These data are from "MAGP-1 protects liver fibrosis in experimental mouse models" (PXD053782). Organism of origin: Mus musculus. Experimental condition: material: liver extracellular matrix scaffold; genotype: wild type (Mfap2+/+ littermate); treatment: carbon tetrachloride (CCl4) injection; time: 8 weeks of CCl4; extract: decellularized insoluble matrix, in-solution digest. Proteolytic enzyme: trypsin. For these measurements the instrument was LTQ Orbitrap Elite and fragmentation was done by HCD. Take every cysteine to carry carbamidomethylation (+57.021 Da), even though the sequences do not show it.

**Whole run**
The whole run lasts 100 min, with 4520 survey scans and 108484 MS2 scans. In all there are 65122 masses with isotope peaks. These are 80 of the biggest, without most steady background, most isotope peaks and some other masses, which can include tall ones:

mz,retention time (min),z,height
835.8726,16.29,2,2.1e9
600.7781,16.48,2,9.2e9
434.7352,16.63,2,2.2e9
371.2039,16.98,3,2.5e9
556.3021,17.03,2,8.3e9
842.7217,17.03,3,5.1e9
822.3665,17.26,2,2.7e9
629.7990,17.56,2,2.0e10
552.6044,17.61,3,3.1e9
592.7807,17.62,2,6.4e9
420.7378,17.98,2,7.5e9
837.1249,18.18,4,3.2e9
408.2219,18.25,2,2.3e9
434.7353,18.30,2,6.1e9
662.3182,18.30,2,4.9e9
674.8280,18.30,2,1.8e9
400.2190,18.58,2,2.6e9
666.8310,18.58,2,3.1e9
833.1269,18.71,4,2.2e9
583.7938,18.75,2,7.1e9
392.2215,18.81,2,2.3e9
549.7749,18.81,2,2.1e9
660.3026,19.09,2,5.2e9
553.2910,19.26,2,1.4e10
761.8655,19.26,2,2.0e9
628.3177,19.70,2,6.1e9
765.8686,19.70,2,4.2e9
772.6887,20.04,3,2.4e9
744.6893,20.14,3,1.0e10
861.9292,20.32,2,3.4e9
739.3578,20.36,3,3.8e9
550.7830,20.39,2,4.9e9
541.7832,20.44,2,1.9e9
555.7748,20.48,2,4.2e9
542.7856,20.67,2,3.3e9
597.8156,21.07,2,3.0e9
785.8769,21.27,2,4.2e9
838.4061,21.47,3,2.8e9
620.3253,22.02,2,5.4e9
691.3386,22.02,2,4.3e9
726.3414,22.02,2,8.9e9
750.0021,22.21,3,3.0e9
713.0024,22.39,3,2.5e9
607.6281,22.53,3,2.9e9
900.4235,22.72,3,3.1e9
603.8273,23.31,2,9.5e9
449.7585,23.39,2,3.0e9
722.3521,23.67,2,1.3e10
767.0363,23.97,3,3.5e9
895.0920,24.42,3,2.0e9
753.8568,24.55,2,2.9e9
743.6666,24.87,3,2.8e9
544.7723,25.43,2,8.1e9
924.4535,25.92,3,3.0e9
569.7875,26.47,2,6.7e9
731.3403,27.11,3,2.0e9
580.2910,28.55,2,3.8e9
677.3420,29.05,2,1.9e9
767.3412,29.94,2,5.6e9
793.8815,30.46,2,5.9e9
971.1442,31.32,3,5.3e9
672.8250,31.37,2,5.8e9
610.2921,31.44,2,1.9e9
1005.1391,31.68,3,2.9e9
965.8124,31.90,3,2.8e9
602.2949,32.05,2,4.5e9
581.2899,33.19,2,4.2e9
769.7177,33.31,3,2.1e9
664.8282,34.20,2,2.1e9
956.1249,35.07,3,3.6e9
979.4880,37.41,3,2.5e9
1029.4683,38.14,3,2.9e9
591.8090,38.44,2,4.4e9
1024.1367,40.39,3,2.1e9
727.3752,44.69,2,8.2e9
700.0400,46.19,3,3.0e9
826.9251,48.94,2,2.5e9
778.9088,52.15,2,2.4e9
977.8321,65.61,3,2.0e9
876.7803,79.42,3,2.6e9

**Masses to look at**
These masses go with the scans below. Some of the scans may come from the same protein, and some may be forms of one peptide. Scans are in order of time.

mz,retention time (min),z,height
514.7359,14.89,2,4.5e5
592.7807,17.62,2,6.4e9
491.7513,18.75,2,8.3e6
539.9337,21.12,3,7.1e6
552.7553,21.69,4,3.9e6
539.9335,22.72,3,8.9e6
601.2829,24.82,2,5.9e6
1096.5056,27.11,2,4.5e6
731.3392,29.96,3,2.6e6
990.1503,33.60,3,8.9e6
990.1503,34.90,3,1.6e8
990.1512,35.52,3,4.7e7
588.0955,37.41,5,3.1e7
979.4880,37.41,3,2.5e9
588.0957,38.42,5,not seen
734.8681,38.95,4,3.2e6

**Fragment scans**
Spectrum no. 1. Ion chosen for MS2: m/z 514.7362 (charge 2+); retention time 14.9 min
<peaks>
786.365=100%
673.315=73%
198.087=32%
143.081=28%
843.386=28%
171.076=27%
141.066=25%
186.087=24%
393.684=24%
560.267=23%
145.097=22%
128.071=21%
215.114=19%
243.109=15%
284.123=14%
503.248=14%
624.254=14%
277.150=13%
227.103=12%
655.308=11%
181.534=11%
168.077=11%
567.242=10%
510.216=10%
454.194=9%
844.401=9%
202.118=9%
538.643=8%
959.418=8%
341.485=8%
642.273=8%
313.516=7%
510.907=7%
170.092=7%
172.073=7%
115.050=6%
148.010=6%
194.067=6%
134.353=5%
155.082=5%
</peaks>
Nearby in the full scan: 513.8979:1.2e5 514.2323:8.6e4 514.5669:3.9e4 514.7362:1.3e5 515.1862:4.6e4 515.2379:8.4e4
Annotated peaks: 503.248 y5+, 560.267 y6+, 673.315 y7+, 786.365 y8+, 393.684 y8++, 843.386 y9+, 115.050 b2+, 186.087 b3+, 243.109 b4+, 655.308 y7-H2O+, 168.077 b3-H2O+, 215.114 a4+, 143.081 internal GP(ox)-CO, 171.076 internal GP(ox), 227.103 internal P(ox)P(ox), 284.123 internal GP(ox)P(ox)
Leading candidate: GGAGP(ox)P(ox)GP(ox)EGGK
Posterior probability: 75%
Close rivals: something unlisted 25%

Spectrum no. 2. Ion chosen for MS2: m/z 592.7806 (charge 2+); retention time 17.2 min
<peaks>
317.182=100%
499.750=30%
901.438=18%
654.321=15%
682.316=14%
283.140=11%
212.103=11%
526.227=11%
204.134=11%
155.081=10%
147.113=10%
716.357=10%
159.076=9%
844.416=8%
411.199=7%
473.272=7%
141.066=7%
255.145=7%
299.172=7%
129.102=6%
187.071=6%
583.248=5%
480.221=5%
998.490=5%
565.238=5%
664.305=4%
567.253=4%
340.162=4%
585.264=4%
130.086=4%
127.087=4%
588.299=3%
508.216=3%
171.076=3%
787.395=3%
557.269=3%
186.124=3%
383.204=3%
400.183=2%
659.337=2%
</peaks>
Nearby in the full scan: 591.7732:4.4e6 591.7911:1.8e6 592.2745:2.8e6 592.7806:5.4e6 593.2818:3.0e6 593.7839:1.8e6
Annotated peaks: 147.113 y1+, 204.134 y2+, 317.182 y3+, 473.272 y5+, 588.299 y6+, 659.337 y7+, 716.357 y8+, 787.395 y9+, 844.416 y10+, 901.438 y11+, 998.490 y12+, 499.750 y12++, 187.071 b2+, 526.227 b7+, 129.102 y1-H2O+, 130.086 y1-NH3+, 186.124 y2-H2O+, 299.172 y3-H2O+, 508.216 b7-H2O+, 159.076 a2+, 127.087 internal PG-CO, 155.081 internal PG, 171.076 internal P(ox)G, 212.103 internal PGG, 283.140 internal PGGA, 340.162 internal PGGAG, 411.199 internal PGGAGA
Leading candidate: GEPGGAGADGVP(ox)GK
Posterior probability: 90%

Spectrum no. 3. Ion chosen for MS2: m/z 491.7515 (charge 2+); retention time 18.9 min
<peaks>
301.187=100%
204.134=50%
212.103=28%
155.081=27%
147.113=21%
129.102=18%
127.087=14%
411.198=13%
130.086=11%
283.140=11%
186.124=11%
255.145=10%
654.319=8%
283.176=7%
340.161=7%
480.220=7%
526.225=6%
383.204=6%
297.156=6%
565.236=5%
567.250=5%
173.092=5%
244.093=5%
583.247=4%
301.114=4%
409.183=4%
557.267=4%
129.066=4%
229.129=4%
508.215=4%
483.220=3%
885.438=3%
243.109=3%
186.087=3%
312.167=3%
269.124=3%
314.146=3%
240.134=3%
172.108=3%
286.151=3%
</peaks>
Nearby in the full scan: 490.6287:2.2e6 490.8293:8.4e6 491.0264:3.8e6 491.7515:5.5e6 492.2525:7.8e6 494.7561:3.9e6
Annotated peaks: 147.113 y1+, 204.134 y2+, 301.187 y3+, 885.438 y11+, 155.081 b2+, 212.103 b3+, 283.140 b4+, 340.161 b5+, 411.198 b6+, 526.225 b7+, 583.247 b8+, 129.102 y1-H2O+, 130.086 y1-NH3+, 186.124 y2-H2O+, 283.176 y3-H2O+, 508.215 b7-H2O+, 565.236 b8-H2O+, 127.087 a2+, 255.145 a4+, 312.167 a5+, 383.204 a6+, 129.066 internal GA, 186.087 internal GGA, 243.109 internal GGAG, 244.093 internal GAD, 301.114 internal GADG
Leading candidate: PGGAGADGVPGK
Posterior probability: 99%

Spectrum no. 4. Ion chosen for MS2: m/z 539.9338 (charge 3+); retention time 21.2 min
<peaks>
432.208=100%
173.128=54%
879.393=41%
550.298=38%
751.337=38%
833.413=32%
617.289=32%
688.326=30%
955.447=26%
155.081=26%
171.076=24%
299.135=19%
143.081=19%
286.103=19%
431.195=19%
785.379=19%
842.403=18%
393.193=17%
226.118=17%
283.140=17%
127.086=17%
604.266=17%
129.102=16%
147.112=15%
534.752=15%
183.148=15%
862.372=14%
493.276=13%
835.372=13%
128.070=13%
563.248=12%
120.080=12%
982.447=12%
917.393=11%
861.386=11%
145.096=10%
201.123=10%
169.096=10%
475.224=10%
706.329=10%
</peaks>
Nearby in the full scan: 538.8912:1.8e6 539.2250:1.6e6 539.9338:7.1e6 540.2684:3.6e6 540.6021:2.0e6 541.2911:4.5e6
Annotated peaks: 147.112 y1+, 432.208 y4+, 617.289 y6+, 688.326 y7+, 785.379 y8+, 393.193 y8++, 842.403 y9+, 955.447 y10+, 534.752 y11++, 155.081 b2+, 226.118 b3+, 283.140 b4+, 493.276 b6+, 550.298 b7+, 833.413 b10+, 129.102 y1-H2O+, 127.086 a2+, 143.081 internal GP(ox)-CO, 169.096 internal PA, 171.076 internal GP(ox), 286.103 internal P(ox)GD, 299.135 internal GQP(ox)
Leading candidate: GPAGPIGP(ox)P(ox)GPAGQP(ox)GDK
Posterior probability: 75%
Close rivals: something unlisted 25%

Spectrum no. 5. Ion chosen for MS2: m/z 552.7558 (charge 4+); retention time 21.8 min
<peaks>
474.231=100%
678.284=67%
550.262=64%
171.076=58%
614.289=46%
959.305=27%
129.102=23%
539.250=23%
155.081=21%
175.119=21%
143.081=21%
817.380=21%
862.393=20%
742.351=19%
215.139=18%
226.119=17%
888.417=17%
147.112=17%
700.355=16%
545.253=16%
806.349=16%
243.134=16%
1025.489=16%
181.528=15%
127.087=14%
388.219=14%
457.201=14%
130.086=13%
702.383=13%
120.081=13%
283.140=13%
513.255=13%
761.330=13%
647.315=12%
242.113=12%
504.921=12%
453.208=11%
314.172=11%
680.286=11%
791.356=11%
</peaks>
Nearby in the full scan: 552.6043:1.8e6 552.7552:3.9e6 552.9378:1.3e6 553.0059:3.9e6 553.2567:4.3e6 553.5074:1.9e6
Annotated peaks: 175.119 y1+, 474.231 y4+, 678.284 y6+, 806.349 y7+, 545.253 y10++, 155.081 b2+, 226.119 b3+, 283.140 b4+, 550.262 b7+, 647.315 b8+, 817.380 b10+, 888.417 b11+, 457.201 y4-NH3+, 614.289 y6-CH4SO+, 513.255 y10-CH4SO++, 742.351 b9-H2O+, 127.087 a2+, 143.081 internal P(ox)G-CO, 171.076 internal P(ox)G, 242.113 internal P(ox)GA
Leading candidate: GPAGPP(ox)GPP(ox)GASGSP(ox)GLQGM(ox)P(ox)GER
Posterior probability: 65%
Close rivals: something unlisted 35%

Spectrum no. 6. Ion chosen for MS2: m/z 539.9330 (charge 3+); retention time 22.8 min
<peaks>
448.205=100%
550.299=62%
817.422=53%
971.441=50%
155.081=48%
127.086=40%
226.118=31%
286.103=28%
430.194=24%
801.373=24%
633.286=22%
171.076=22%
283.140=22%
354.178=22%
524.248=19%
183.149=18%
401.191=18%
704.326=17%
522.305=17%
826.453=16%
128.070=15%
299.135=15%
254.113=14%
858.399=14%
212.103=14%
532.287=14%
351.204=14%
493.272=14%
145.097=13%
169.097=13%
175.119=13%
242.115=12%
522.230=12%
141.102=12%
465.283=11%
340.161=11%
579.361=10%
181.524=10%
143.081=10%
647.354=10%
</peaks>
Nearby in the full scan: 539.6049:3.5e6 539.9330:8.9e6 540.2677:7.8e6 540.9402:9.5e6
Annotated peaks: none made
Leading candidate: unknown

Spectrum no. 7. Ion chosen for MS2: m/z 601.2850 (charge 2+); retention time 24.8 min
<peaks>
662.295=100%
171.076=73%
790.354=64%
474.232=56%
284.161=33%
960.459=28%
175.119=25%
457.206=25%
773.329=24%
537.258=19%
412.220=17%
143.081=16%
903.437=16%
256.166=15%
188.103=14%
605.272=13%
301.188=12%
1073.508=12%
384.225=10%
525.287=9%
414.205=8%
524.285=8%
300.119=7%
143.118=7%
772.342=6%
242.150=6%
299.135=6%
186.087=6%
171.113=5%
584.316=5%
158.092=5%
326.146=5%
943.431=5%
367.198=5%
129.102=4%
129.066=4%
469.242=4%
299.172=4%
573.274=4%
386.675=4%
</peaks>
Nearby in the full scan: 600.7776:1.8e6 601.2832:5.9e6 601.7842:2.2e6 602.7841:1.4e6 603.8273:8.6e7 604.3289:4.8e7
Annotated peaks: 175.119 y1+, 474.232 y4+, 605.272 y5+, 662.295 y6+, 790.354 y7+, 903.437 y8+, 960.459 y9+, 299.135 b4+, 412.220 b5+, 158.092 y1-NH3+, 457.206 y4-NH3+, 772.342 y7-H2O+, 773.329 y7-NH3+, 386.675 y7-H2O++, 943.431 y9-NH3+, 384.225 a5+, 143.081 internal P(ox)G-CO, 143.118 internal GL-CO, 171.076 internal P(ox)G, 171.113 internal GL, 186.087 internal QG, 242.150 internal LQ, 299.172 internal GLQ, 300.119 internal P(ox)GE
Leading candidate: GSPGLQGMP(ox)GER
Posterior probability: 99%

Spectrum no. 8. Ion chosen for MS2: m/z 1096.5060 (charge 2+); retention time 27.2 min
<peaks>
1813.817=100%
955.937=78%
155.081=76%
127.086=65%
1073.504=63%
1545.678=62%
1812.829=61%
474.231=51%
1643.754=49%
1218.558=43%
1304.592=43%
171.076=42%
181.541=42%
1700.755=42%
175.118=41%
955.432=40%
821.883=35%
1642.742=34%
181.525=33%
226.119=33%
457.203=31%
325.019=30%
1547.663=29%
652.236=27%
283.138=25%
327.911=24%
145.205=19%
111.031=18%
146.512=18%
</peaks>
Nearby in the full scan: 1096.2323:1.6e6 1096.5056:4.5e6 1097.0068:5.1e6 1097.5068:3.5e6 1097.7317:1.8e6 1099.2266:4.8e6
Annotated peaks: 175.118 y1+, 474.231 y4+, 1073.504 y10+, 1304.592 y13+, 1545.678 y16+, 1642.742 y17+, 821.883 y17++, 1812.829 y19+, 955.432 y20++, 155.081 b2+, 226.119 b3+, 283.138 b4+, 457.203 y4-NH3+, 1700.755 b20-H2O+, 1813.817 b21-H2O+, 127.086 a2+, 171.076 internal P(ox)G, 955.937 y20++ isotope, 1643.754 y17+ isotope
Leading candidate: GPAGPP(ox)GPP(ox)GASGSP(ox)GLQGMP(ox)GER
Posterior probability: 35%
Close rivals: something unlisted 65%

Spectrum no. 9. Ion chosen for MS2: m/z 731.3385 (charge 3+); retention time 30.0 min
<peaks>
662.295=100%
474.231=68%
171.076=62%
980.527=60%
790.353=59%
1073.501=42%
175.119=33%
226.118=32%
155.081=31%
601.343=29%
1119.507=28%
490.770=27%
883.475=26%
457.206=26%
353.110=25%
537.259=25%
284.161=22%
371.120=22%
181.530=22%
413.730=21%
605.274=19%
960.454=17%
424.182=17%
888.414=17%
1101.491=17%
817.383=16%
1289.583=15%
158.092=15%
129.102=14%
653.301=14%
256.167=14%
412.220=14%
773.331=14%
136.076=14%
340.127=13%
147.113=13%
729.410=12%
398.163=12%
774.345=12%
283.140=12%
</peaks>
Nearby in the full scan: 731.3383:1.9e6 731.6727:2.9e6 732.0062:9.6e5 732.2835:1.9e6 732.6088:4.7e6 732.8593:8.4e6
Compared with scan 7, this peptide measures about 990.44 Da heavier. Shared peaks include scan 7's y1+, y4+, y5+, y6+, y7+ and y9+. Shifted by that mass: that scan's b4+ to 1289.583 (b16+ here).
Annotated peaks: 175.119 y1+, 474.231 y4+, 605.274 y5+, 662.295 y6+, 790.353 y7+, 960.454 y9+, 1073.501 y10+, 537.259 y10++, 155.081 b2+, 226.118 b3+, 283.140 b4+, 817.383 b10+, 888.414 b11+, 1119.507 b14+, 1289.583 b16+, 158.092 y1-NH3+, 457.206 y4-NH3+, 773.331 y7-NH3+, 1101.491 b14-H2O+, 171.076 internal P(ox)G, 284.161 internal P(ox)GL, 412.220 internal P(ox)GLQ
Leading candidate: GPAGPP(ox)GPP(ox)GASGSP(ox)GLQGMP(ox)GER
Posterior probability: 60%
Close rivals: something unlisted 40%

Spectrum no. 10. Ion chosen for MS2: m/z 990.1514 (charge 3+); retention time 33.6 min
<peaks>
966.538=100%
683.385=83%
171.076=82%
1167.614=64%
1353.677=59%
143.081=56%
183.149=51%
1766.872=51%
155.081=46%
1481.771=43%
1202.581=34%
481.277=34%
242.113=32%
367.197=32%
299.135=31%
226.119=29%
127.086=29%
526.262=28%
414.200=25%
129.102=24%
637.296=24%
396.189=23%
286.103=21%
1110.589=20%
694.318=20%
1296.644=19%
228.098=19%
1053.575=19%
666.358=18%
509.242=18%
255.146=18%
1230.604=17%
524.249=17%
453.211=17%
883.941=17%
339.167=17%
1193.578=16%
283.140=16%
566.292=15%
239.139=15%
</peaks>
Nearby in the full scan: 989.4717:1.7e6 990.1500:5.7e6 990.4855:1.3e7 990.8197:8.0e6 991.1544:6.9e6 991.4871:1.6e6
Annotated peaks: 683.385 y7+, 966.538 y10+, 1053.575 y11+, 1110.589 y12+, 1167.614 y13+, 1296.644 y14+, 1353.677 y15+, 1481.771 y16+, 1766.872 y19+, 883.941 y19++, 1230.604 y27++, 155.081 b2+, 226.119 b3+, 283.140 b4+, 396.189 b5+, 566.292 b7+, 1202.581 b14+, 255.146 y2-NH3+, 666.358 y7-NH3+, 1193.578 y26-NH3++, 127.086 a2+, 143.081 internal GP(ox)-CO, 171.076 internal GP(ox), 242.113 internal QP(ox), 286.103 internal P(ox)GD, 299.135 internal GQP(ox), 339.167 internal PAGP(ox), 414.200 internal P(ox)GDK, 524.249 internal P(ox)GPAGQ
Leading candidate: GPAGP(ox)IGP(ox)P(ox)GPAGQP(ox)GDKGEGGSP(ox)GLP(ox)GIAGPR
Posterior probability: 10%
Close rivals: GPAGP(ox)IGPP(ox)GP(ox)AGQP(ox)GDKGEGGSP(ox)GLP(ox)GIAGPR 10%; GP(ox)AGPIGP(ox)P(ox)GPAGQP(ox)GDKGEGGSP(ox)GLP(ox)GIAGPR 10%; GP(ox)AGPIGPP(ox)GP(ox)AGQP(ox)GDKGEGGSP(ox)GLP(ox)GIAGPR 10%; something unlisted 60%

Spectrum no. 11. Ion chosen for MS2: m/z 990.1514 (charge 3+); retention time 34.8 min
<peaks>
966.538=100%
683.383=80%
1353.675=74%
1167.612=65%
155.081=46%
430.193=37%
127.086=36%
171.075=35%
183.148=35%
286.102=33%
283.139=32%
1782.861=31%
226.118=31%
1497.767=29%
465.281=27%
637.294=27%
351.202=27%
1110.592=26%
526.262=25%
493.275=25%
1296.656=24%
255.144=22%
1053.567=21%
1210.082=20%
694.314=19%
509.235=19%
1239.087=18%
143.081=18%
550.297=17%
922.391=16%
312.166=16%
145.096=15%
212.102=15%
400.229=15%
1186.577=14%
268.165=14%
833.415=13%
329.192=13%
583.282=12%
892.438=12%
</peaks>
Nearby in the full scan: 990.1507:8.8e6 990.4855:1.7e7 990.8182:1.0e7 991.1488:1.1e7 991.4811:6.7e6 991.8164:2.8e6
Annotated peaks: none made
Leading candidate: not identified

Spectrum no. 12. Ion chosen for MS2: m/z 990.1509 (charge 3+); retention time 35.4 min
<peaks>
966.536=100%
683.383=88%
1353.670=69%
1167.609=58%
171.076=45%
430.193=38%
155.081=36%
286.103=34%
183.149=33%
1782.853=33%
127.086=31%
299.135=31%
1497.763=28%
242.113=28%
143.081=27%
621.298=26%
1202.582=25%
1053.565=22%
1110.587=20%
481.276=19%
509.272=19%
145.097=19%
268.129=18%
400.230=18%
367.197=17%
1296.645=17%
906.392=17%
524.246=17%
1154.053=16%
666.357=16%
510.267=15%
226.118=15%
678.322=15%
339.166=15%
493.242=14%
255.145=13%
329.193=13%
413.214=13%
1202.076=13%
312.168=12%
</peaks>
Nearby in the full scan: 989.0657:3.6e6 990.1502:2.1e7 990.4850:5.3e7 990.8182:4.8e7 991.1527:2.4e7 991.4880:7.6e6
Annotated peaks: 329.193 y3+, 400.230 y4+, 683.383 y7+, 966.536 y10+, 1053.565 y11+, 1110.587 y12+, 1167.609 y13+, 1296.645 y14+, 1353.670 y15+, 1202.076 y26++, 171.076 b2+, 242.113 b3+, 299.135 b4+, 509.272 b6+, 1202.582 b14+, 255.145 y2-NH3+, 312.168 y3-NH3+, 666.357 y7-NH3+, 143.081 a2+, 481.276 a6+, 127.086 internal GP-CO, 155.081 internal GP, 226.118 internal AGP, 268.129 internal GPP(ox), 286.103 internal P(ox)GD, 339.166 internal P(ox)AGP, 430.193 internal DKGE
Leading candidate: GP(ox)AGPIGPP(ox)GP(ox)AGQP(ox)GDKGEGGSP(ox)GLP(ox)GIAGPR
Posterior probability: 15%
Close rivals: GP(ox)AGPIGP(ox)P(ox)GPAGQP(ox)GDKGEGGSP(ox)GLP(ox)GIAGPR 15%; something unlisted 70%

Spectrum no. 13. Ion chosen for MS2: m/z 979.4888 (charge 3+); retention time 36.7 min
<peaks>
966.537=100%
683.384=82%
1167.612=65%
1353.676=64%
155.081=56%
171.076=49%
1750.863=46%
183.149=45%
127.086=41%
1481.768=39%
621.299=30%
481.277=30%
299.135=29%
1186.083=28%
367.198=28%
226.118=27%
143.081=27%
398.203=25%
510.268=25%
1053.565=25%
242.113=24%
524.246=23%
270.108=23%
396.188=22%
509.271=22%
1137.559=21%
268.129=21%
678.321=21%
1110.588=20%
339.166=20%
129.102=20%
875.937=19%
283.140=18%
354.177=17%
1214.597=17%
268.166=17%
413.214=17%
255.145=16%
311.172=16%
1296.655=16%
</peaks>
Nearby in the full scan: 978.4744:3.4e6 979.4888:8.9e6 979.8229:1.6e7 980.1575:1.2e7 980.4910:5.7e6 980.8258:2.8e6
Annotated peaks: 683.384 y7+, 966.537 y10+, 1053.565 y11+, 1110.588 y12+, 1167.612 y13+, 1296.655 y14+, 1353.676 y15+, 1481.768 y16+, 1750.863 y19+, 875.937 y19++, 1137.559 y25++, 1186.083 y26++, 1214.597 y27++, 171.076 b2+, 242.113 b3+, 299.135 b4+, 396.188 b5+, 509.271 b6+, 255.145 y2-NH3+, 143.081 a2+, 481.277 a6+, 127.086 internal GP-CO, 155.081 internal GP, 226.118 internal QP, 268.129 internal GPP(ox), 268.166 internal GPI, 270.108 internal PGD, 283.140 internal GQP, 339.166 internal P(ox)AGP, 354.177 internal PAGQ, 398.203 internal PGDK, 524.246 internal P(ox)GPAGQ
Leading candidate: GP(ox)AGPIGPP(ox)GPAGQPGDKGEGGSP(ox)GLP(ox)GIAGPR
Posterior probability: 35%
Close rivals: GPAGP(ox)IGPP(ox)GPAGQPGDKGEGGSP(ox)GLP(ox)GIAGPR 30%; something unlisted 35%

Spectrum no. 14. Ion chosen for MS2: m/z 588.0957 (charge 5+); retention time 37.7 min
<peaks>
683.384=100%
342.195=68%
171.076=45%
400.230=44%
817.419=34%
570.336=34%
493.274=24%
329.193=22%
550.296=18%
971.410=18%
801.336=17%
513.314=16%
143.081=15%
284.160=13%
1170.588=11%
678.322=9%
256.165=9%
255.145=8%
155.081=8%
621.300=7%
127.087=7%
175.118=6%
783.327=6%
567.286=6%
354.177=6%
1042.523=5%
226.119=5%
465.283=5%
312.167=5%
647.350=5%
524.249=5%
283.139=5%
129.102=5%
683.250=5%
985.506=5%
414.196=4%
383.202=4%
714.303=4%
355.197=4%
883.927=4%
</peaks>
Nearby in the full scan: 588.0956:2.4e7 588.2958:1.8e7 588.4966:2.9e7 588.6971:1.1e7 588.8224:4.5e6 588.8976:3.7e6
Annotated peaks: 175.118 y1+, 329.193 y3+, 400.230 y4+, 513.314 y5+, 570.336 y6+, 683.384 y7+, 342.195 y7++, 883.927 y19++, 155.081 b2+, 226.119 b3+, 283.139 b4+, 493.274 b6+, 550.296 b7+, 647.350 b8+, 817.419 b10+, 985.506 b12+, 1042.523 b13+, 1170.588 b14+, 255.145 y2-NH3+, 312.167 y3-NH3+, 383.202 y4-NH3+, 127.087 a2+, 465.283 a6+, 143.081 internal P(ox)G-CO, 171.076 internal P(ox)G, 284.160 internal P(ox)GL, 354.177 internal PAGQ, 355.197 internal P(ox)GIA, 414.196 internal P(ox)GDK, 524.249 internal P(ox)GPAGQ
Leading candidate: GPAGPIGPP(ox)GPAGQP(ox)GDKGEGGSP(ox)GLP(ox)GIAGPR
Posterior probability: 70%
Close rivals: something unlisted 30%

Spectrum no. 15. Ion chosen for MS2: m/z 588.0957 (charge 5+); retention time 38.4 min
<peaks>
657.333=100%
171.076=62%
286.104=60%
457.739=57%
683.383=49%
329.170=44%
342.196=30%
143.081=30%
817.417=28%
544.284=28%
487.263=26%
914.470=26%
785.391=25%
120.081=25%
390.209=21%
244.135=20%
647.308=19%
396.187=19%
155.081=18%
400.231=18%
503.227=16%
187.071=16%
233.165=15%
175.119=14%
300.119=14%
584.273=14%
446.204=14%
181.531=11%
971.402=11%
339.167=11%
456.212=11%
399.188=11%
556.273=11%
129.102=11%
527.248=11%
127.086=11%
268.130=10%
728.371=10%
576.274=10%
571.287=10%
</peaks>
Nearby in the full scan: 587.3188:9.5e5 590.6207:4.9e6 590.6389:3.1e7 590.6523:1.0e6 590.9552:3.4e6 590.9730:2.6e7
Annotated peaks: none made
Leading candidate: none found

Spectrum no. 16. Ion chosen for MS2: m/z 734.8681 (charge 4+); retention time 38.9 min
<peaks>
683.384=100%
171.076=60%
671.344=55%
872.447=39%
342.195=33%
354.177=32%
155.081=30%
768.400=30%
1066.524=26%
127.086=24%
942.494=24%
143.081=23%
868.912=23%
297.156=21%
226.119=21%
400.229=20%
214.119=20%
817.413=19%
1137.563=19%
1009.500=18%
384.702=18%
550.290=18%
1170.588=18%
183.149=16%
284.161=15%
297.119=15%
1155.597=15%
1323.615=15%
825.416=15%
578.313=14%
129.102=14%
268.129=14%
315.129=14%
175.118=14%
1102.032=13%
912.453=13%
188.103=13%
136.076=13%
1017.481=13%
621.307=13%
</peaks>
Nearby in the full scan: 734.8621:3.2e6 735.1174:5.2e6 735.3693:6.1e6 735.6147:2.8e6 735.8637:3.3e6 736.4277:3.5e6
Annotated peaks: 175.118 y1+, 400.229 y4+, 683.384 y7+, 342.195 y7++, 155.081 b2+, 226.119 b3+, 550.290 b7+, 817.413 b10+, 1170.588 b14+, 1323.615 b16-NH3+, 127.086 a2+, 268.129 internal GPP(ox), 284.161 internal P(ox)GL, 315.129 internal GGSP(ox), 354.177 internal PAGQ
Leading candidate: GPAGPIGPP(ox)GPAGQP(ox)GDKGEGGSP(ox)GLP(ox)GIAGPR
Posterior probability: 30%
Close rivals: something unlisted 70%

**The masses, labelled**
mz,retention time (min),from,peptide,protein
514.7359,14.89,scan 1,GGAGP(ox)P(ox)GP(ox)EGGK (uncertain),"Col3a1, if the peptide is right"
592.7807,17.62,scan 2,GEPGGAGADGVP(ox)GK,Col3a1
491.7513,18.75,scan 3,PGGAGADGVPGK,Col3a1
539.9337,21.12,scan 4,GPAGPIGP(ox)P(ox)GPAGQP(ox)GDK (uncertain),"Col3a1, if the peptide is right"
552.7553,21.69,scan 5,GPAGPP(ox)GPP(ox)GASGSP(ox)GLQGM(ox)P(ox)GER (uncertain),"Col3a1, if the peptide is right"
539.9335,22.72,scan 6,unassigned,-
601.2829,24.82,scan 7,GSPGLQGMP(ox)GER,Col3a1
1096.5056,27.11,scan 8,GPAGPP(ox)GPP(ox)GASGSP(ox)GLQGMP(ox)GER (only a guess),"Col3a1, if the peptide is right"
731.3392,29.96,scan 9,GPAGPP(ox)GPP(ox)GASGSP(ox)GLQGMP(ox)GER (uncertain),"Col3a1, if the peptide is right"
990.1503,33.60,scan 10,GPAGP(ox)IGP(ox)P(ox)GPAGQP(ox)GDKGEGGSP(ox)GLP(ox)GIAGPR (only a guess),"Col3a1, if the peptide is right"
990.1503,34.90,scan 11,unassigned,-
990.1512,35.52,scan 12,GP(ox)AGPIGPP(ox)GP(ox)AGQP(ox)GDKGEGGSP(ox)GLP(ox)GIAGPR (only a guess),"Col3a1, if the peptide is right"
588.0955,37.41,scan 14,GPAGPIGPP(ox)GPAGQP(ox)GDKGEGGSP(ox)GLP(ox)GIAGPR (uncertain),"Col3a1, if the peptide is right"
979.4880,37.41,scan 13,GP(ox)AGPIGPP(ox)GPAGQPGDKGEGGSP(ox)GLP(ox)GIAGPR (only a guess),"Col3a1, if the peptide is right"
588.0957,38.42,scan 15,unassigned,-
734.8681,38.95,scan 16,GPAGPIGPP(ox)GPAGQP(ox)GDKGEGGSP(ox)GLP(ox)GIAGPR (only a guess),"Col3a1, if the peptide is right"

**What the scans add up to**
- Scans 2, 3 and 7: 3 peptides of Collagen alpha-1(III) chain (Col3a1, P08121). These scans cover residues 719-730 and 743-756 of its 1464 residues. Scans 1, 4, 5, 8, 9, 10, 12, 13, 14 and 16 may belong here too.